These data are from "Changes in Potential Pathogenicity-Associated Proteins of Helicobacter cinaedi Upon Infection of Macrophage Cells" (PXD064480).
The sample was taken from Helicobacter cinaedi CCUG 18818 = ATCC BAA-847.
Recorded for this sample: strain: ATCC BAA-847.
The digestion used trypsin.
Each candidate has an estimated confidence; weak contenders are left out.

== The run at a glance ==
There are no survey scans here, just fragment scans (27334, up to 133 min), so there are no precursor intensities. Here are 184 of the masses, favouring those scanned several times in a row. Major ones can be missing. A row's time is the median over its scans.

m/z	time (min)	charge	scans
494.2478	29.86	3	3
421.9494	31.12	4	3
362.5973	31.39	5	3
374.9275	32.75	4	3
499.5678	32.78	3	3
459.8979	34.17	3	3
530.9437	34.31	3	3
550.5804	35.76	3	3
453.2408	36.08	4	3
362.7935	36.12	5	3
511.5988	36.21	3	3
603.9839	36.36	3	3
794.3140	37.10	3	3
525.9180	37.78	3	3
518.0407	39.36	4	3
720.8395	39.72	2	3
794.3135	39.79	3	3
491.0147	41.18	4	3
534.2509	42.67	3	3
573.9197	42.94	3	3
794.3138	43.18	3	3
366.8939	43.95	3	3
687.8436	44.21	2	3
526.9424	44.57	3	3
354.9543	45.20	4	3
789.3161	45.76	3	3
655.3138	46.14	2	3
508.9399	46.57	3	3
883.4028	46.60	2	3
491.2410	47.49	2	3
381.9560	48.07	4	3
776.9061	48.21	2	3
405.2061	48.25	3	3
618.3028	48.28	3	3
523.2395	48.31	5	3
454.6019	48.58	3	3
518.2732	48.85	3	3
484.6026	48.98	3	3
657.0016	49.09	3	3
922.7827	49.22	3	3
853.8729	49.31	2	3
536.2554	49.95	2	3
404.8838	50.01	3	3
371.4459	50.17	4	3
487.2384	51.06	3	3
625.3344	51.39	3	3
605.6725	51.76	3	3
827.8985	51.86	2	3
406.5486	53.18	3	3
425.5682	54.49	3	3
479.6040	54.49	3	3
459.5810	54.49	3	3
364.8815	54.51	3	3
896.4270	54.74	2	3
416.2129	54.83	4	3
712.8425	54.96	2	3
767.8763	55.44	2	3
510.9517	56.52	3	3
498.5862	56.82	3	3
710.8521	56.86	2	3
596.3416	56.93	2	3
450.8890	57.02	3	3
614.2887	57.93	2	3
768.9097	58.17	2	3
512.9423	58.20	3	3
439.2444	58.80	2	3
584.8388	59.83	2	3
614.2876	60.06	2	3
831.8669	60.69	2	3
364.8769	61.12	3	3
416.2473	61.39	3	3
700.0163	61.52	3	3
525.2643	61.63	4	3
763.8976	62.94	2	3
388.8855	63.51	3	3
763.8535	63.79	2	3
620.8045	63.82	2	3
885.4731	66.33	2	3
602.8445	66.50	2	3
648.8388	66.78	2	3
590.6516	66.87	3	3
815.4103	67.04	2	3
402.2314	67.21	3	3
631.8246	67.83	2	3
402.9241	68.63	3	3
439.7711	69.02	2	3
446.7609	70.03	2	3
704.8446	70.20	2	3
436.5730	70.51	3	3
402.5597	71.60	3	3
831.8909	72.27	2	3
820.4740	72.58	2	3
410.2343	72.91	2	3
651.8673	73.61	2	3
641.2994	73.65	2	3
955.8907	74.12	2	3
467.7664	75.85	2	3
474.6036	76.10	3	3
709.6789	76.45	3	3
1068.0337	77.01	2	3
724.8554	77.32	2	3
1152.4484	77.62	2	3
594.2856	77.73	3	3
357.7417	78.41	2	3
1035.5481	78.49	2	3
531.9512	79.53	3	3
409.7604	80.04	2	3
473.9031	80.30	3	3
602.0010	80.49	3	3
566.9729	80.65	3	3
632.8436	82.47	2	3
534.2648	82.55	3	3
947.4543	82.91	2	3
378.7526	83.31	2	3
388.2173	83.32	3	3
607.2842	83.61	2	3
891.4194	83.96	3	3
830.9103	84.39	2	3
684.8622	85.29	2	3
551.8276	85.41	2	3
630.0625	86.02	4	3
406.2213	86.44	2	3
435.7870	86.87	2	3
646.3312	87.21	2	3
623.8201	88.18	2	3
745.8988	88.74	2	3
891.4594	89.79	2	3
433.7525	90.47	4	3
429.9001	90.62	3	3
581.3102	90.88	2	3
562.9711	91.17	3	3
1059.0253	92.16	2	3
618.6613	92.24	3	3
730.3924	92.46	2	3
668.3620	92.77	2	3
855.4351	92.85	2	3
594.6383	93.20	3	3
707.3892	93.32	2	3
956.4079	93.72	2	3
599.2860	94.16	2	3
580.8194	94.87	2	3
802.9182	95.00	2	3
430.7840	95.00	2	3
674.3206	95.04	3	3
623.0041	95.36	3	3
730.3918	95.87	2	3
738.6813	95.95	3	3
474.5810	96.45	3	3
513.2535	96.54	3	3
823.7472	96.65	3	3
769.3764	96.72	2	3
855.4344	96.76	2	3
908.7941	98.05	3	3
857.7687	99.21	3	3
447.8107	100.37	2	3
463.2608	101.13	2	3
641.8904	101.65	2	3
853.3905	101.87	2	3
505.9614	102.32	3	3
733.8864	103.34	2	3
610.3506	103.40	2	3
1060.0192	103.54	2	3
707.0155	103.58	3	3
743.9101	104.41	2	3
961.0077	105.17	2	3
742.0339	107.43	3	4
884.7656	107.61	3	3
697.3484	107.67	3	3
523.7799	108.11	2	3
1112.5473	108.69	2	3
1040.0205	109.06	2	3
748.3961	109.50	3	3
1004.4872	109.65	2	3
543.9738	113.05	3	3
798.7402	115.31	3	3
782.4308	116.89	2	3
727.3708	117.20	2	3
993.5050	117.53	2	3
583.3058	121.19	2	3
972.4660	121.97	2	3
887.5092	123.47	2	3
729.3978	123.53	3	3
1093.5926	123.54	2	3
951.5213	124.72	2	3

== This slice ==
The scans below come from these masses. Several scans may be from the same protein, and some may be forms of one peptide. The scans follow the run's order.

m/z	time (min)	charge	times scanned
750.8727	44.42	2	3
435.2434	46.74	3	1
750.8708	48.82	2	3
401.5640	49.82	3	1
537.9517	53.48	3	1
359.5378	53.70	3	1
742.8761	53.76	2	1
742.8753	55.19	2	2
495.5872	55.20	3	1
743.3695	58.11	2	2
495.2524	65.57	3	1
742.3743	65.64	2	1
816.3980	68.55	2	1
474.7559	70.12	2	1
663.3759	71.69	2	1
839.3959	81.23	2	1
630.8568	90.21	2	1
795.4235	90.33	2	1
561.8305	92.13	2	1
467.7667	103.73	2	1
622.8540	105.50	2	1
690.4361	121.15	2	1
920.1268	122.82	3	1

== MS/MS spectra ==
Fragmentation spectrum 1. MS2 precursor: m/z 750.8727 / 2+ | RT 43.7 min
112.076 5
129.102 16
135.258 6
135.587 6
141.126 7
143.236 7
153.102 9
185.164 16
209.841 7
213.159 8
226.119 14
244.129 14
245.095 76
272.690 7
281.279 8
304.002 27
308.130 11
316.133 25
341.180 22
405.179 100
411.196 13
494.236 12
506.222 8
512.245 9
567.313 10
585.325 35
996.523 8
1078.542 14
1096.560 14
Peptide: VLDKEPQNATPM(+15.99)AA (probable)
Identified fragments:
405.179 → y4
245.095 → int PM(+15.99)
585.325 → b5
316.133 → int PM(+15.99)A
341.180 → y4-CH4SO
185.164 → a2
226.119 → int PQ
244.129 → y3-CH4SO
1096.560 → b10
1078.542 → b10-H2O
411.196 → int PQNA
308.130 → y3
567.313 → b5-H2O
512.245 → int PQNAT
506.222 → y5
213.159 → b2

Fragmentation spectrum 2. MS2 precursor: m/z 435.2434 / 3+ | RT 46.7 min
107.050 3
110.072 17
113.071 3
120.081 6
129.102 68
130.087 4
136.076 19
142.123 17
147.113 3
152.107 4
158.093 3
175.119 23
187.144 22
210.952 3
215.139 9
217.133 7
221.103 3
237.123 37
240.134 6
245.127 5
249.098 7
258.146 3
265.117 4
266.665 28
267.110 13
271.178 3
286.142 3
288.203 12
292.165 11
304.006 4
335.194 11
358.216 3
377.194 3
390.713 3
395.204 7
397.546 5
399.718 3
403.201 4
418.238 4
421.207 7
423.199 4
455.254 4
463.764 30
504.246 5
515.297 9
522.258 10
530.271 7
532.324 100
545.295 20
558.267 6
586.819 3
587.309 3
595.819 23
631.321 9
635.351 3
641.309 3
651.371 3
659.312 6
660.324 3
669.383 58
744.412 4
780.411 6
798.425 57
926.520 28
Peptide: ITYKEHPFLR (confident)
Identified fragments:
532.324 → y4
669.383 → y5
798.425 → y6
237.123 → int TY-CO
463.764 → y7²⁺
266.665 → y4²⁺
926.520 → y7
595.819 → y9²⁺
175.119 → y1
187.144 → a2
545.295 → y8²⁺
136.076 → imm(Y)
110.072 → imm(H)
267.110 → int EH
288.203 → y2
335.194 → y5²⁺
292.165 → int YK
522.258 → int TYKE
515.297 → y4-NH3
215.139 → b2
421.207 → int YKE
217.133 → int PF-CO
249.098 → int EH-H2O
395.204 → int KEH
240.134 → int KE-H2O
558.267 → int YKEH
780.411 → y6-H2O
120.081 → imm(F)
245.127 → int PF
397.546 → y9³⁺
265.117 → int TY
455.254 → y7-NH3²⁺
586.819 → y9-H2O²⁺
587.309 → y9-NH3²⁺
390.713 → y6-H2O²⁺
377.194 → int KEH-H2O
258.146 → int KE
399.718 → y6²⁺
271.178 → y2-NH3
158.093 → y1-NH3

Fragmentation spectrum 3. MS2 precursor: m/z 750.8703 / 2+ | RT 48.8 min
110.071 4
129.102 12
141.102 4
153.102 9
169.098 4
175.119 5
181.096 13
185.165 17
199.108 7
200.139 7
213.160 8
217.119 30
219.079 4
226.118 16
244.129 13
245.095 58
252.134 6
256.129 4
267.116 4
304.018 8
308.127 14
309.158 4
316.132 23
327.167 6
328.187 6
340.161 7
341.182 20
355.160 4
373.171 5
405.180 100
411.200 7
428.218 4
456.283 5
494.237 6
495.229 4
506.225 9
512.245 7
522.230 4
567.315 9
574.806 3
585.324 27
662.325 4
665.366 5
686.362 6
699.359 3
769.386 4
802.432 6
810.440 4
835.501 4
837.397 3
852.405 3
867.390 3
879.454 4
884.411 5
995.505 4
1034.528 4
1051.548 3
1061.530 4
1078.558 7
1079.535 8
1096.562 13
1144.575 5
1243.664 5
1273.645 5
Same precursor as scan 1, but 5 min later. Shared peaks include scan 1's b2, b5, b10, y3, y4 and y5.
Peptide: VLDKEPQNATPM(+15.99)AA (confident)
Identified fragments:
405.180 → y4
585.324 → b5
316.132 → int PM(+15.99)A
341.182 → y4-CH4SO
185.165 → a2
308.127 → y3
244.129 → y3-CH4SO
1096.562 → b10
567.315 → b5-H2O
506.225 → y5
1079.535 → b10-NH3
213.160 → b2
1078.558 → b10-H2O
512.245 → int PQNAT
411.200 → int PQNA
340.161 → int PQN
328.187 → b3
456.283 → b4
373.171 → int DKE
995.505 → b9
810.440 → b7
355.160 → int EPQ

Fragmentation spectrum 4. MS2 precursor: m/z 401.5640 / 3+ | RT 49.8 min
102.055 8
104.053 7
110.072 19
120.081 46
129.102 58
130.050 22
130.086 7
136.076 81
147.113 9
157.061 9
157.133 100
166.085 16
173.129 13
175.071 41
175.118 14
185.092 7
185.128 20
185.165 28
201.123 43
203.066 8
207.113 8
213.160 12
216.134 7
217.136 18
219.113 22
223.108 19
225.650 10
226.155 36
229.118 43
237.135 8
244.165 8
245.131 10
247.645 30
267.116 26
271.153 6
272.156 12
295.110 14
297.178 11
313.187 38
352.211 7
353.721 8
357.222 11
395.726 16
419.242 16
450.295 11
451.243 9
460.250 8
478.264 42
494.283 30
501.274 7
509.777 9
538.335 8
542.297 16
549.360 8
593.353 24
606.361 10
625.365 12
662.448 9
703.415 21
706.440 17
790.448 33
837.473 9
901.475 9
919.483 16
Peptide: ALVESPKPSKF (confident)
Identified fragments:
157.133 → a2
120.081 → imm(F)
478.264 → y4
313.187 → int SPK
790.448 → y7
703.415 → y6
185.128 → b2
395.726 → y7²⁺
166.085 → y1
919.483 → y8
606.361 → y5
509.777 → y9²⁺
901.475 → y8-H2O
451.243 → y8-H2O²⁺
460.250 → y8²⁺
538.335 → int PKPSK
102.055 → imm(E)
352.211 → y6²⁺
501.274 → y9-NH3²⁺

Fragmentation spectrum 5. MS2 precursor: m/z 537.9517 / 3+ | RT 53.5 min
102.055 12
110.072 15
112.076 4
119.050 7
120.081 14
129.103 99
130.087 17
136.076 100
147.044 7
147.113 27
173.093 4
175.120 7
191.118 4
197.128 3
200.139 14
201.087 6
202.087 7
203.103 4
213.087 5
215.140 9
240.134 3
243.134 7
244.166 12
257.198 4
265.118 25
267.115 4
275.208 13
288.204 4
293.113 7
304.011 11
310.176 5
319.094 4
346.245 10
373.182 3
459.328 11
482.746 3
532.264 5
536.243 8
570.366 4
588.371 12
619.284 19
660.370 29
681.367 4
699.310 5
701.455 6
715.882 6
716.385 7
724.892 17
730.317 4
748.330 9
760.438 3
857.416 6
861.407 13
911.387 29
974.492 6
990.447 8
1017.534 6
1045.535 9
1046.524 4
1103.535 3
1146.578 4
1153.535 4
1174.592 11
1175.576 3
Peptide: YESRYPDIELAKK (confident)
Identified fragments:
136.076 → imm(Y)
129.103 → y1-H2O
660.370 → y11²⁺
911.387 → b7
147.113 → y1
265.118 → a2
724.892 → y12²⁺
130.087 → y1-NH3
200.139 → int AK
275.208 → y2
588.371 → y5
102.055 → imm(E)
459.328 → y4
346.245 → y3
215.140 → int IE-CO
536.243 → b4
243.134 → int IE
293.113 → b2
716.385 → y12-NH3²⁺
715.882 → y12-H2O²⁺
701.455 → y6
699.310 → b5
213.087 → int PD
570.366 → y5-H2O
257.198 → y2-H2O
373.182 → int ESR

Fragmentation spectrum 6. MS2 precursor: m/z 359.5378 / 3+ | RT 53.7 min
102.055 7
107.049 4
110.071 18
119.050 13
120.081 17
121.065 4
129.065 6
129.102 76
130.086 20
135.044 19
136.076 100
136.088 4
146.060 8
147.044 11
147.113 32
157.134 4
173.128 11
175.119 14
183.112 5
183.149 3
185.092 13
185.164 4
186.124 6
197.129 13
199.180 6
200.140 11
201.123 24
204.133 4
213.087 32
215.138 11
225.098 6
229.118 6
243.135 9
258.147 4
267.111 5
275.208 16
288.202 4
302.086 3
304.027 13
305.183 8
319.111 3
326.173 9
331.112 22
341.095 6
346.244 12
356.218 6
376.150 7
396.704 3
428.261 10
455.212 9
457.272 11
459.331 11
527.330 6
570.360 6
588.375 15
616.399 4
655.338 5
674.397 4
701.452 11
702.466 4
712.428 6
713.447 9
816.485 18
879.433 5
Against scan 5, this peptide measures about 535.24 Da lighter. Recurring here: that scan's y1, y2, y3, y4, y5 and y6. Moved by the same mass, divided by the ion's charge: scan 5's b7 to 376.150 (b3 here), y12²⁺ to 457.272 (y8²⁺ here).
Peptide: YPDIELAKK (confident)
Identified fragments:
136.076 → imm(Y)
129.102 → y1-H2O
147.113 → y1
130.086 → y1-NH3
816.485 → y7
275.208 → y2
588.375 → y5
346.244 → y3
457.272 → y8²⁺
701.452 → y6
459.331 → y4
455.212 → int PDIE
326.173 → int PDI
305.183 → y8³⁺
376.150 → b3
102.055 → imm(E)
570.360 → y5-H2O
356.218 → int IEL

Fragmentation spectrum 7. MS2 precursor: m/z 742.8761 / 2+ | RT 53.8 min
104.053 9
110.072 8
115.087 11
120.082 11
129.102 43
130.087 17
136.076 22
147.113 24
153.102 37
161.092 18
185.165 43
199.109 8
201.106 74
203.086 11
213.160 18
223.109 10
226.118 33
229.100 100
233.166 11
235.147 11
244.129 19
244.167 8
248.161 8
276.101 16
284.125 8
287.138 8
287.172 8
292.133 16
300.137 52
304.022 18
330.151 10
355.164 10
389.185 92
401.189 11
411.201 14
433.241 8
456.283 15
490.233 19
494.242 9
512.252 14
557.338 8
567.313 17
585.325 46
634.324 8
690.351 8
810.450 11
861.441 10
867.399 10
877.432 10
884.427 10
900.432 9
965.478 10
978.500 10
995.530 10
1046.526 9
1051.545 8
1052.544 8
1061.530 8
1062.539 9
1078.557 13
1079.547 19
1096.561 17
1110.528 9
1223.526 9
Relative to scan 3, the neutral mass is about 15.99 Da lighter. Shared peaks include scan 3's b2, b4, b5 and b10. Shifted by that mass: scan 3's y3 to 292.133, y4 to 389.185, y5 to 490.233.
Peptide: VLDKEPQNATPMAA (confident)
Identified fragments:
389.185 → y4
300.137 → int PMA
585.325 → b5
185.165 → a2
1079.547 → b10-NH3
490.233 → y5
213.160 → b2
161.092 → y2
567.313 → b5-H2O
1096.561 → b10
292.133 → y3
456.283 → b4
411.201 → int PQNA
1078.557 → b10-H2O
401.189 → int ATPM
330.151 → int TPM
355.164 → int EPQ
900.432 → y9
104.053 → imm(M)
287.138 → int NAT

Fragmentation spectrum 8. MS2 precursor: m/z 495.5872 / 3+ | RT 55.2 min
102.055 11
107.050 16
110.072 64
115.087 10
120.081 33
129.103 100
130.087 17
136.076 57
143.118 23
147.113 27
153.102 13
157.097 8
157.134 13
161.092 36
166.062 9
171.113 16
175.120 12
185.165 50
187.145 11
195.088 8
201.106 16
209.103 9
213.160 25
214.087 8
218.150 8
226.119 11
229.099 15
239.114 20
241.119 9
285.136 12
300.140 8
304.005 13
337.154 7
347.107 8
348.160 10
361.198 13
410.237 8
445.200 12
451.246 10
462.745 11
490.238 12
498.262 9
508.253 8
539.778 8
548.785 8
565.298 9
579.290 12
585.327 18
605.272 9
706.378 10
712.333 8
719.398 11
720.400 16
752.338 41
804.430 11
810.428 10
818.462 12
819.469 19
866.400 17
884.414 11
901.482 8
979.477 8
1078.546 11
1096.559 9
The same neutral mass as scan 7, at another charge. Shared peaks include scan 7's b2, b5, b10, y2 and y5.
Peptide: VLDKEPQNATPMAA (confident)
Identified fragments:
185.165 → a2
161.092 → y2
213.160 → b2
585.327 → b5
490.238 → y5
579.290 → y11²⁺
462.745 → b8²⁺
1078.546 → b10-H2O
102.055 → imm(E)
810.428 → b7
498.262 → b9²⁺
1096.559 → b10
539.778 → b10-H2O²⁺
548.785 → b10²⁺
300.140 → int PMA

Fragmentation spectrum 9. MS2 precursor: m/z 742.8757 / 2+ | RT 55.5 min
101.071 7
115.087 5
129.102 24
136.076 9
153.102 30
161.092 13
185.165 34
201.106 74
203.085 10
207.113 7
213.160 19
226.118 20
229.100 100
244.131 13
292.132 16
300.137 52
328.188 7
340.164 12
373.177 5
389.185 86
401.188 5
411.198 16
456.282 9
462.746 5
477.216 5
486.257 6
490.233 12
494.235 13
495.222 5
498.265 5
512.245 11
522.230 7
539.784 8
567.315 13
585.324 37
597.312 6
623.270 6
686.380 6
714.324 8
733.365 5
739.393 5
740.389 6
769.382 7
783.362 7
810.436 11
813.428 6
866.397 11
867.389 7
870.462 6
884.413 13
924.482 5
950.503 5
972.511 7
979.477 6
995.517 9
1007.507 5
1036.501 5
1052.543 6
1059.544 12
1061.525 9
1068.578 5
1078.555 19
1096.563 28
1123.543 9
Same precursor as scan 7, but 2 min later. Shared peaks include that scan's b2, b4, b5, b10, y2, y3, y4 and y5.
Peptide: VLDKEPQNATPMAA (confident)
Identified fragments:
389.185 → y4
300.137 → int PMA
585.324 → b5
185.165 → a2
1096.563 → b10
1078.555 → b10-H2O
213.160 → b2
411.198 → int PQNA
292.132 → y3
567.315 → b5-H2O
161.092 → y2
340.164 → int PQN
490.233 → y5
512.245 → int PQNAT
810.436 → b7
995.517 → b9
456.282 → b4
539.784 → b10-H2O²⁺
101.071 → imm(Q)
328.188 → b3
597.312 → b11²⁺
486.257 → int LDKE
462.746 → b8²⁺
401.188 → int ATPM
498.265 → b9²⁺
924.482 → b8

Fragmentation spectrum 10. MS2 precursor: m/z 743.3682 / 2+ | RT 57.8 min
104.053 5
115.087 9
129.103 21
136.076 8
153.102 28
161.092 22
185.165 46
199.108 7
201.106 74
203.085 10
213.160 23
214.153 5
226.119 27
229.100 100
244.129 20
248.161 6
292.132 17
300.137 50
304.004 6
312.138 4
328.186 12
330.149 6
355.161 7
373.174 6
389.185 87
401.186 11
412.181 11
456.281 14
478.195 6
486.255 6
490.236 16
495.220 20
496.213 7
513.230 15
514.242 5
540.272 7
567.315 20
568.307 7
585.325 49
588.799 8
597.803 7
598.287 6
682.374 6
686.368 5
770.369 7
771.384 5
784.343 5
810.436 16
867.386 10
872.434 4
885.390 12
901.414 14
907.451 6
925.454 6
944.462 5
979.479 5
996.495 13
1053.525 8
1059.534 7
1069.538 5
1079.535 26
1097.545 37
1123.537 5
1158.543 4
Against scan 8, the neutral mass is about 0.98 Da heavier. The peaks in common include that scan's b2, b5, b7, y2 and y5. Shifted by that mass: that scan's b10 to 1097.545.
Peptide: VLDKEPQN(+0.98)ATPMAA (confident)
Identified fragments:
229.100 → int PM
389.185 → y4
201.106 → int PM-CO
300.137 → int PMA
585.325 → b5
185.165 → a2
1097.545 → b10
226.119 → int PQ
1079.535 → b10-H2O
213.160 → b2
161.092 → y2
567.315 → b5-H2O
244.129 → int DK
292.132 → y3
490.236 → y5
810.436 → b7
513.230 → int PQN(+0.98)AT
456.281 → b4
901.414 → y9
996.495 → b9
328.186 → b3
412.181 → int PQN(+0.98)A
401.186 → int ATPM
203.085 → int MA
588.799 → b11-H2O²⁺
199.108 → int TP
540.272 → b10-H2O²⁺
355.161 → int EPQ
597.803 → b11²⁺
486.255 → int LDKE
330.149 → int TPM
925.454 → b8
682.374 → b6
373.174 → int DKE
907.451 → b8-H2O
979.479 → b9-NH3
104.053 → imm(M)
1158.543 → y11
312.138 → int TPM-H2O

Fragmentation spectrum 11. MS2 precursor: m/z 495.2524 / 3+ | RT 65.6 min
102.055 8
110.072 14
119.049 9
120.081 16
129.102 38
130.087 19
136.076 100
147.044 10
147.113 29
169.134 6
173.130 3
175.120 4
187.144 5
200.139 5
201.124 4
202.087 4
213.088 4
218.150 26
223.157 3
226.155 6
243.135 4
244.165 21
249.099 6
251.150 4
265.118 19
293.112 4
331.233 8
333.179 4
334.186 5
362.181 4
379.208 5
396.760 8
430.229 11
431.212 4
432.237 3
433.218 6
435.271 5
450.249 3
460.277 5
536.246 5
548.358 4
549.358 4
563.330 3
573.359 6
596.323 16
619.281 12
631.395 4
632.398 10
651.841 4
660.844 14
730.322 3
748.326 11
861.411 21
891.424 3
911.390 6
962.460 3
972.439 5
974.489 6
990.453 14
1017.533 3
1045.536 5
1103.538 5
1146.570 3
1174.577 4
Against scan 5, this peptide measures about 128.10 Da lighter. The peaks in common include scan 5's b2, b4, b7 and y1. Shifted by that mass, divided by the ion's charge: scan 5's y3 to 218.150 (y2 here), y4 to 331.233 (y3 here), y5 to 460.277 (y4 here), y6 to 573.359 (y5 here), y11²⁺ to 596.323 (y10²⁺ here).
Peptide: YESRYPDIELAK (confident)
Identified fragments:
136.076 → imm(Y)
129.102 → y1-H2O
147.113 → y1
218.150 → y2
130.087 → y1-NH3
265.118 → a2
596.323 → y10²⁺
660.844 → y11²⁺
102.055 → imm(E)
331.233 → y3
573.359 → y5
911.390 → b7
536.246 → b4
200.139 → y2-H2O
460.277 → y4
293.112 → b2
243.135 → int IE
213.088 → int PD
651.841 → y11-H2O²⁺
201.124 → y2-NH3

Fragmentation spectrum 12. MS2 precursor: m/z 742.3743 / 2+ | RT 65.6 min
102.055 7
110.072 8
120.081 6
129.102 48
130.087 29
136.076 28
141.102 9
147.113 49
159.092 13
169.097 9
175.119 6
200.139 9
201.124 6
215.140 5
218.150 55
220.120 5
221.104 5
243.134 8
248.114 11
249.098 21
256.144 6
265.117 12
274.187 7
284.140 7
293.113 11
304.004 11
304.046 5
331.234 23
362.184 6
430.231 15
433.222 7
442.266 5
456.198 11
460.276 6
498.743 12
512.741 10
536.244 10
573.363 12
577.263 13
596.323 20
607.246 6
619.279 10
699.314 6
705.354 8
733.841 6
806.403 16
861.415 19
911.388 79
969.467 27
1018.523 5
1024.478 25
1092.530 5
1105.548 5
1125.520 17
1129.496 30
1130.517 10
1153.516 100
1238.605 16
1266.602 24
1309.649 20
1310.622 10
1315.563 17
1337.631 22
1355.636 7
Same neutral mass as scan 11, at another charge and at about the same time. Recurring here: scan 11's b4, b7, y1, y2, y3, y4, y5 and y10²⁺.
Peptide: YESRYPDIELAK (confident)
Identified fragments:
1153.516 → b9
911.388 → b7
218.150 → y2
147.113 → y1
129.102 → y1-H2O
130.087 → y1-NH3
136.076 → imm(Y)
1024.478 → b8
1266.602 → b10
331.234 → y3
1337.631 → b11
596.323 → y10²⁺
1309.649 → a11
1125.520 → a9
1238.605 → a10
577.263 → b9²⁺
265.117 → a2
573.363 → y5
293.113 → b2
456.198 → b7²⁺
512.741 → b8²⁺
536.244 → b4
200.139 → y2-H2O
243.134 → int IE
102.055 → imm(E)
460.276 → y4
699.314 → b5
201.124 → y2-NH3
215.140 → int IE-CO
442.266 → y4-H2O

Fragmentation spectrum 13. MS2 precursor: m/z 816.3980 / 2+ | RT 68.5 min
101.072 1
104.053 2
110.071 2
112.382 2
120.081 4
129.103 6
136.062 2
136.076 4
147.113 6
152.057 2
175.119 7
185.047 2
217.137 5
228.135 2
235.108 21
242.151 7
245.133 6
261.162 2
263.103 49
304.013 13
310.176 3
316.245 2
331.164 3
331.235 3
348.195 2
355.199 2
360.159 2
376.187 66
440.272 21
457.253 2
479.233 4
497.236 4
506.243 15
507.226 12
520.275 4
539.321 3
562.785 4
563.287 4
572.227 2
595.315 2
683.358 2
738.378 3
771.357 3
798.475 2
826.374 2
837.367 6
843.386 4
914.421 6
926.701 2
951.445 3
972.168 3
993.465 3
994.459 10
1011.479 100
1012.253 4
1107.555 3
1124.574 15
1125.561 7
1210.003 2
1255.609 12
Peptide: no peptide assigned

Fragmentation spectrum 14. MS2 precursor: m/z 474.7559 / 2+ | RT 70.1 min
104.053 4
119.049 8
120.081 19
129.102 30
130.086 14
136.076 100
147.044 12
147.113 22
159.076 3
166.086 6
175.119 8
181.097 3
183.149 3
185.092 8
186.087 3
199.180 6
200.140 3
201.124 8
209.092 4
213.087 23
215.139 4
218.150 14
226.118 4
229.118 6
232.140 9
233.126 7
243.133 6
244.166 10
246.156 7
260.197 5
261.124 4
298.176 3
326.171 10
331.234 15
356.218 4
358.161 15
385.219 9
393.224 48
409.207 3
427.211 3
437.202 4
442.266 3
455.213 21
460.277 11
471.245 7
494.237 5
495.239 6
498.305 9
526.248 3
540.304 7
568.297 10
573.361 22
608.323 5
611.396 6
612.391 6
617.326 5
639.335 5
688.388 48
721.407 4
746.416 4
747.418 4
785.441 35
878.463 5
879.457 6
Against scan 6, the neutral mass is about 128.09 Da lighter. Recurring here: scan 6's y1. Moved by the same mass: that scan's y3 to 218.150 (y2 here), y4 to 331.234 (y3 here), y5 to 460.277 (y4 here), y6 to 573.361 (y5 here), y7 to 688.388 (y6 here).
Peptide: YPDIELAK (confident)
Identified fragments:
136.076 → imm(Y)
393.224 → y7²⁺
688.388 → y6
785.441 → y7
129.102 → y1-H2O
213.087 → int PD
573.361 → y5
147.113 → y1
455.213 → int PDIE
331.234 → y3
358.161 → int DIE
130.086 → y1-NH3
218.150 → y2
460.277 → y4
568.297 → int PDIEL
326.171 → int PDI
185.092 → int PD-CO
201.124 → y2-NH3
471.245 → int DIEL
233.126 → a2
229.118 → int DI
243.133 → int IE
639.335 → int PDIELA
356.218 → int IEL
261.124 → b2
215.139 → int IE-CO
200.140 → y2-H2O
442.266 → y4-H2O

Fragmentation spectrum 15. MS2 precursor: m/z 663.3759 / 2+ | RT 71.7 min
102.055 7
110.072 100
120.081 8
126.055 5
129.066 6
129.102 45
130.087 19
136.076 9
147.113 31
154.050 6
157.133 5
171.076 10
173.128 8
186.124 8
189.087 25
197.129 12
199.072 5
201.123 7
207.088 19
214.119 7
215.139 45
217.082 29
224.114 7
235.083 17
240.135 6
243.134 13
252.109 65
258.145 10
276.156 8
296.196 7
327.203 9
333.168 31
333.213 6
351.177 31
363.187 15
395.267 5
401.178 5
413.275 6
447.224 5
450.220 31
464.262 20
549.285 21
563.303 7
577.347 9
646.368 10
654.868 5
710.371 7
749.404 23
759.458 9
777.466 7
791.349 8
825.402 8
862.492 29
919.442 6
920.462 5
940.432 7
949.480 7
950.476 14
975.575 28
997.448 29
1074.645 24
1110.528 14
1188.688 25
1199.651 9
Peptide: HNVIISIVSSEK (confident)
Identified fragments:
110.072 → imm(H)
252.109 → b2
129.102 → y1-H2O
450.220 → y4
351.177 → b3
147.113 → y1
333.168 → b3-H2O
862.492 → y8
975.575 → y9
1188.688 → y11
1074.645 → y10
749.404 → y7
549.285 → y5
464.262 → b4
130.087 → y1-NH3
235.083 → b2-NH3
363.187 → y3
646.368 → b6-H2O
258.145 → y2-H2O
577.347 → b5
759.458 → b7-H2O
327.203 → int NVI
186.124 → int NV-CO
276.156 → y2
173.128 → int IS-CO
214.119 → int NV
777.466 → b7
102.055 → imm(E)
201.123 → int IS
224.114 → a2
413.275 → int VIIS
654.868 → precursor-NH3²⁺
Likely co-fragmented peptide: SELGDDFTESVK (2+), giving b2 217.082, y3 333.213, y5 563.303, y6 710.371, y7 825.402, y8 940.432, y9 997.448, y10 1110.528

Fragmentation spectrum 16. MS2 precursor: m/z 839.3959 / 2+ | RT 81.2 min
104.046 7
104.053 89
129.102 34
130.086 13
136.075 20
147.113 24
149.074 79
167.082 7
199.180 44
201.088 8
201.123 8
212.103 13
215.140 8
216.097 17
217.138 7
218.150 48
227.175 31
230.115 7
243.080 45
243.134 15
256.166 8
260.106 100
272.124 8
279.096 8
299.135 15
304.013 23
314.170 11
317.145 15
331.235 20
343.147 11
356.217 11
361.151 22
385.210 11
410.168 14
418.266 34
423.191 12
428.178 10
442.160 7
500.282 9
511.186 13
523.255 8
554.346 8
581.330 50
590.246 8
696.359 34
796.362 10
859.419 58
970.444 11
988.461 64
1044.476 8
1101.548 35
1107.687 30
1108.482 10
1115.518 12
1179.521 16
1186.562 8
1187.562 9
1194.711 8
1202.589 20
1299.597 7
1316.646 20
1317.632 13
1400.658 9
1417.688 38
Peptide: MQTNTLEYDYSIAK picked at isotope +1 (confident)
Identified fragments:
260.106 → b2
104.053 → imm(M)
988.461 → y8
859.419 → y7
581.330 → y5
218.150 → y2
243.080 → b2-NH3
1417.688 → y12
1101.548 → y9
418.266 → y4
696.359 → y6
129.102 → y1-H2O
147.113 → y1
361.151 → b3
136.075 → imm(Y)
1316.646 → y11
331.235 → y3
1202.589 → y10
216.097 → int TN
243.134 → int LE
299.135 → int TNT-H2O
317.145 → int TNT
130.086 → y1-NH3
212.103 → int QT-H2O
970.444 → y8-H2O
343.147 → b3-H2O
1400.658 → y12-NH3
201.123 → y2-NH3
279.096 → int YD
215.140 → int TL
1299.597 → y11-NH3
442.160 → int YDY
230.115 → int QT

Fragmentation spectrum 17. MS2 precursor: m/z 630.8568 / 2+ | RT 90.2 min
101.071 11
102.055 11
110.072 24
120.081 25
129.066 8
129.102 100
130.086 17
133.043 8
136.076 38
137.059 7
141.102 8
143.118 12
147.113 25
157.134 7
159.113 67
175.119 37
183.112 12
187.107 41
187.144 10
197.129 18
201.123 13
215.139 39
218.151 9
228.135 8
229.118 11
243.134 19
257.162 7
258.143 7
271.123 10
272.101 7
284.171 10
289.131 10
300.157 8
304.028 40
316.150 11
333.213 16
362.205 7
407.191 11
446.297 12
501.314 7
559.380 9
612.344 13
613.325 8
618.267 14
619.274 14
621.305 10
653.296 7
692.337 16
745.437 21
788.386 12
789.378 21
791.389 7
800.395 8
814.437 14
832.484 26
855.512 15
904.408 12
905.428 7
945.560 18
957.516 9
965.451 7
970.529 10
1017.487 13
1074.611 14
Peptide: SVELSGEILSVK (confident)
Identified fragments:
129.102 → y1-H2O
159.113 → a2
187.107 → b2
832.484 → y8
147.113 → y1
945.560 → y9
130.086 → y1-NH3
333.213 → y3
1074.611 → y10
446.297 → y4
102.055 → imm(E)
316.150 → b3
559.380 → y5
300.157 → int GEI
258.143 → int LSG

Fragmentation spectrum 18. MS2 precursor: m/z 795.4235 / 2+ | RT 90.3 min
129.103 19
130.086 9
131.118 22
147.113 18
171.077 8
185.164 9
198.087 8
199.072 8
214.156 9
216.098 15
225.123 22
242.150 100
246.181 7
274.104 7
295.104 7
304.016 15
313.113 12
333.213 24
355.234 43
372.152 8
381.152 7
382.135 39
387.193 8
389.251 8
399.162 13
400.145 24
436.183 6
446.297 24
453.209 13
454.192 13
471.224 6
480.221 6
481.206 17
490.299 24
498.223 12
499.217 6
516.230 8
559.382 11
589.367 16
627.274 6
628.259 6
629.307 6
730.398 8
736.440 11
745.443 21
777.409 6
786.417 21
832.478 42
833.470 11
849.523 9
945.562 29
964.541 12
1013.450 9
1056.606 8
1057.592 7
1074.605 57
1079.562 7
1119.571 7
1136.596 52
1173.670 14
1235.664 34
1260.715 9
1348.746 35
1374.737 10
Against scan 17, the neutral mass is about 329.13 Da heavier. Recurring here: that scan's y1, y3, y4, y5, y8, y9 and y10.
Peptide: QSNSVELSGEILSVK (confident)
Identified fragments:
1074.605 → y10
832.478 → y8
945.562 → y9
400.145 → b4-NH3
333.213 → y3
446.297 → y4
745.443 → y7
786.417 → precursor-H2O²⁺
129.103 → y1-H2O
147.113 → y1
216.098 → b2
1173.670 → y11
399.162 → b4-H2O
313.113 → b3-NH3
559.382 → y5
1374.737 → y13
1013.450 → b10-H2O
1260.715 → y12
130.086 → y1-NH3
198.087 → b2-H2O
199.072 → b2-NH3
246.181 → y2
274.104 → int SGE
628.259 → b6-NH3
627.274 → b6-H2O
499.217 → b5-NH3
Likely co-fragmented peptide: IQLVGDDLFVTNKK (2+), giving b2 242.150, b3 355.234, y3 389.251, y4 490.299, y5 589.367, y6 736.440, y7 849.523, y8 964.541, y10 1136.596, y11 1235.664, y12 1348.746

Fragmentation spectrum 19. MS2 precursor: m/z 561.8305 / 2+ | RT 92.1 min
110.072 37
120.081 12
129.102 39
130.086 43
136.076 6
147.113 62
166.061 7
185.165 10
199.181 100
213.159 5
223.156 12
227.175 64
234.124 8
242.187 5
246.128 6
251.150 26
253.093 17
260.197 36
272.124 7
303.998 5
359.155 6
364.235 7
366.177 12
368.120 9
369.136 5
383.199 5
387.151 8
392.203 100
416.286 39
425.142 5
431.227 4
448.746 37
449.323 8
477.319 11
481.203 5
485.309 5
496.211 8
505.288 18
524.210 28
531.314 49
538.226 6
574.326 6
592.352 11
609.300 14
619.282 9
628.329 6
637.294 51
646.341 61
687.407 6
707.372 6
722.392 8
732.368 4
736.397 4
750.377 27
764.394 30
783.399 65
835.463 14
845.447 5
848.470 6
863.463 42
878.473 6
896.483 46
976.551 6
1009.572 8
Peptide: IIITKYESR (unlikely)
Identified fragments:
199.181 → a2
392.203 → y6²⁺
783.399 → y6
227.175 → b2
896.483 → y7
448.746 → y7²⁺
505.288 → y8²⁺
1009.572 → y8
878.473 → y7-H2O
136.076 → imm(Y)
383.199 → y6-H2O²⁺

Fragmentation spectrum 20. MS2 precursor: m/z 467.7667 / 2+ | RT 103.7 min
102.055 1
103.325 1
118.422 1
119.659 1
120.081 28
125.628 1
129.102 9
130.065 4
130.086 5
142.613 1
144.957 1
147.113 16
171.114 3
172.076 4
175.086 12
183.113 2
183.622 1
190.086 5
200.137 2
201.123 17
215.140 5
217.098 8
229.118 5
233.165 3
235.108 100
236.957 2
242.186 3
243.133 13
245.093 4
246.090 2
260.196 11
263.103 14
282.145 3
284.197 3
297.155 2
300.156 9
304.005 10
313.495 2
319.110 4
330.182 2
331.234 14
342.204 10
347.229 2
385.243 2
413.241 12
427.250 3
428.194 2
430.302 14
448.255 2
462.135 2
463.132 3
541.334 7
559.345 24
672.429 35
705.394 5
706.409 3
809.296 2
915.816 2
Peptide: DFLEVALK (confident)
Identified fragments:
235.108 → a2
672.429 → y6
120.081 → imm(F)
559.345 → y5
201.123 → int EV-CO
147.113 → y1
430.302 → y4
263.103 → b2
331.234 → y3
243.133 → int LE
413.241 → int LEVA
260.196 → y2
342.204 → int LEV
300.156 → int EVA
129.102 → y1-H2O
541.334 → y5-H2O
130.086 → y1-NH3
215.140 → int LE-CO
229.118 → int EV
245.093 → b2-H2O
282.145 → int EVA-H2O
284.197 → int VAL
171.114 → int VA
242.186 → y2-H2O
102.055 → imm(E)

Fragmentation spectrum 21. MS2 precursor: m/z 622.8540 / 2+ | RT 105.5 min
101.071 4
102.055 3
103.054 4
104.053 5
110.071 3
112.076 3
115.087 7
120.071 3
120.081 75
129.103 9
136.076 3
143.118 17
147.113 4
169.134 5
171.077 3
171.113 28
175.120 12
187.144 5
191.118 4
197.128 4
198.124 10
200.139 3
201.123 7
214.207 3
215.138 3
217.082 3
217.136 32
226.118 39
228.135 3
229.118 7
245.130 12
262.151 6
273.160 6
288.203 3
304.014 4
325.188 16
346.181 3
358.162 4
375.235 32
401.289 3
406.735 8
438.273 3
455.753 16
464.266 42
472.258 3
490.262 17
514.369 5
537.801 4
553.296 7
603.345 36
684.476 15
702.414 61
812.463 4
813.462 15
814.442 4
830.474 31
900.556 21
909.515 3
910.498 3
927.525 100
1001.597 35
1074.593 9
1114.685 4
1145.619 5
Peptide: VAFPQVIDISR (confident)
Identified fragments:
927.525 → y8
120.081 → imm(F)
702.414 → y6
464.266 → y8²⁺
226.118 → int PQ
603.345 → y5
375.235 → y3
830.474 → y7
171.113 → b2
490.262 → y4
143.118 → a2
325.188 → int PQV
455.753 → y8-NH3²⁺
175.120 → y1
198.124 → int PQ-CO
1074.593 → y9
406.735 → y7-H2O²⁺
201.123 → int IS
229.118 → int ID
553.296 → int PQVID
262.151 → y2
537.801 → y9²⁺
101.071 → imm(Q)
812.463 → y7-H2O
910.498 → y8-NH3
438.273 → int PQVI
472.258 → int FPQV
200.139 → int QV-CO
909.515 → y8-H2O
228.135 → int QV
Likely co-fragmented peptide: MLTSEGILIIR (2+), giving b2 245.130, y2 288.203, b3 346.181, y3 401.289, y4 514.369, y6 684.476, y8 900.556, y9 1001.597, y10 1114.685

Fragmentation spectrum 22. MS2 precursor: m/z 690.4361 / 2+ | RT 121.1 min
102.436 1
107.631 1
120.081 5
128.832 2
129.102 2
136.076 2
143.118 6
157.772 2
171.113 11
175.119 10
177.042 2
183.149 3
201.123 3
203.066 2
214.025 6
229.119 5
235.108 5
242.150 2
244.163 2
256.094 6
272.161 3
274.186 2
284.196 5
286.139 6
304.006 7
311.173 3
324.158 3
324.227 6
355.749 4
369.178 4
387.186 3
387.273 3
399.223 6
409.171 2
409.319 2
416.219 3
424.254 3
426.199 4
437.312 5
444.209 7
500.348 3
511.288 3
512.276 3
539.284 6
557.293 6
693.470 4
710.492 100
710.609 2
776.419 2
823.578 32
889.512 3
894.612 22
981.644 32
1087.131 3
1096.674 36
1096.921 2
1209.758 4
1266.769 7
Peptide: LGLDSALPIILVR (confident)
Identified fragments:
710.492 → y6
1096.674 → y10
981.644 → y9
823.578 → y7
894.612 → y8
171.113 → b2
175.119 → y1
1266.769 → y12
324.227 → int LPI
143.118 → a2
557.293 → b6
399.223 → b4
286.139 → int GLD
539.284 → b6-H2O
284.196 → b3
229.119 → int LD
437.312 → int LPII
1209.758 → y11
693.470 → y6-NH3
355.749 → y6²⁺
387.273 → y3
387.186 → int LDSA
272.161 → int SAL
201.123 → int LD-CO
203.066 → int DS
274.186 → y2

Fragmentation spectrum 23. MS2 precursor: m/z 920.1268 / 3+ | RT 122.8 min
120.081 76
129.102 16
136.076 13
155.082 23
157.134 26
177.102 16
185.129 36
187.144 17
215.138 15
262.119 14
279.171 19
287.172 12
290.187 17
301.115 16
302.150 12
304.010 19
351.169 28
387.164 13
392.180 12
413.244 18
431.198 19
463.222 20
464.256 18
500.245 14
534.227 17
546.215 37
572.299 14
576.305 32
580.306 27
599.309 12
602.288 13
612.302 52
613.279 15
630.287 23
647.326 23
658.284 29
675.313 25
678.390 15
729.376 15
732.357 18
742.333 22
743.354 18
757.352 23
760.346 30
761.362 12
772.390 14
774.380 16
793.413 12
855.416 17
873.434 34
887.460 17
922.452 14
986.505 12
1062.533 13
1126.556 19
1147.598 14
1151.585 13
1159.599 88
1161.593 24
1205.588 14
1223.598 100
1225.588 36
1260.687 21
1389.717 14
Peptide: unknown

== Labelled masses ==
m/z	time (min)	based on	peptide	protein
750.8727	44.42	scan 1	VLDKEPQNATPM(+15.99)AA	fixN
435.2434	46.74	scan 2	ITYKEHPFLR	fixN
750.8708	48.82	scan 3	VLDKEPQNATPM(+15.99)AA	fixN
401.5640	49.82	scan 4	ALVESPKPSKF	DUF354 domain-containing protein (A0AAI8MQ19)
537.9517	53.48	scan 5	YESRYPDIELAKK	Response regulator receiver domain protein (A0AAI8MPE8)
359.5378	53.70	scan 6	YPDIELAKK	Response regulator receiver domain protein (A0AAI8MPE8)
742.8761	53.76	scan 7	VLDKEPQNATPMAA	fixN
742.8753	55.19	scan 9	VLDKEPQNATPMAA	fixN
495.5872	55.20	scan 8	VLDKEPQNATPMAA	fixN
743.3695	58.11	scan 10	VLDKEPQN(+0.98)ATPMAA	fixN
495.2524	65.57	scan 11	YESRYPDIELAK	Response regulator receiver domain protein (A0AAI8MPE8)
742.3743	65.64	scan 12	YESRYPDIELAK	Response regulator receiver domain protein (A0AAI8MPE8)
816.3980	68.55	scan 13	not assigned	-
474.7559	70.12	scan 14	YPDIELAK	Response regulator receiver domain protein (A0AAI8MPE8)
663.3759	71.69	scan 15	HNVIISIVSSEK	Response regulator receiver domain protein (A0AAI8MPE8)
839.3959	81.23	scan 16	MQTNTLEYDYSIAK picked at isotope +1	fixN
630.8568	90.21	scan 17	SVELSGEILSVK	Response regulator receiver domain protein (A0AAI8MPE8)
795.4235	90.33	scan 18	QSNSVELSGEILSVK	Response regulator receiver domain protein (A0AAI8MPE8)
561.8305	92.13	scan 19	IIITKYESR (only a guess)	Response regulator receiver domain protein (A0AAI8MPE8), if the peptide is right
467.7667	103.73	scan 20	DFLEVALK	Response regulator receiver domain protein (A0AAI8MPE8)
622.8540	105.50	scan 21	VAFPQVIDISR	Response regulator receiver domain protein (A0AAI8MPE8)
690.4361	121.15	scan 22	LGLDSALPIILVR	DUF354 domain-containing protein (A0AAI8MQ19)
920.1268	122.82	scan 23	not assigned	-

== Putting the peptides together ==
- Scans 1, 2, 3, 7, 8, 9, 10 and 16: 3 peptides of cytochrome-c oxidase (fixN, A0AAI8MQD0). These scans cover residues 1-14, 87-96 and 474-487 of its 487 residues.
- Scans 4 and 22: 2 peptides of DUF354 domain-containing protein (HCBAA847_2361, A0AAI8MQ19). These scans cover residues 196-208 and 368-378 of its 378 residues.
- Scans 5, 6, 11, 12, 14, 15, 17, 18, 20 and 21: 9 peptides of Response regulator receiver domain protein (HCBAA847_1799, A0AAI8MPE8). These scans cover residues 207-252 and 262-274 of its 299 residues. Scan 19 may belong here too.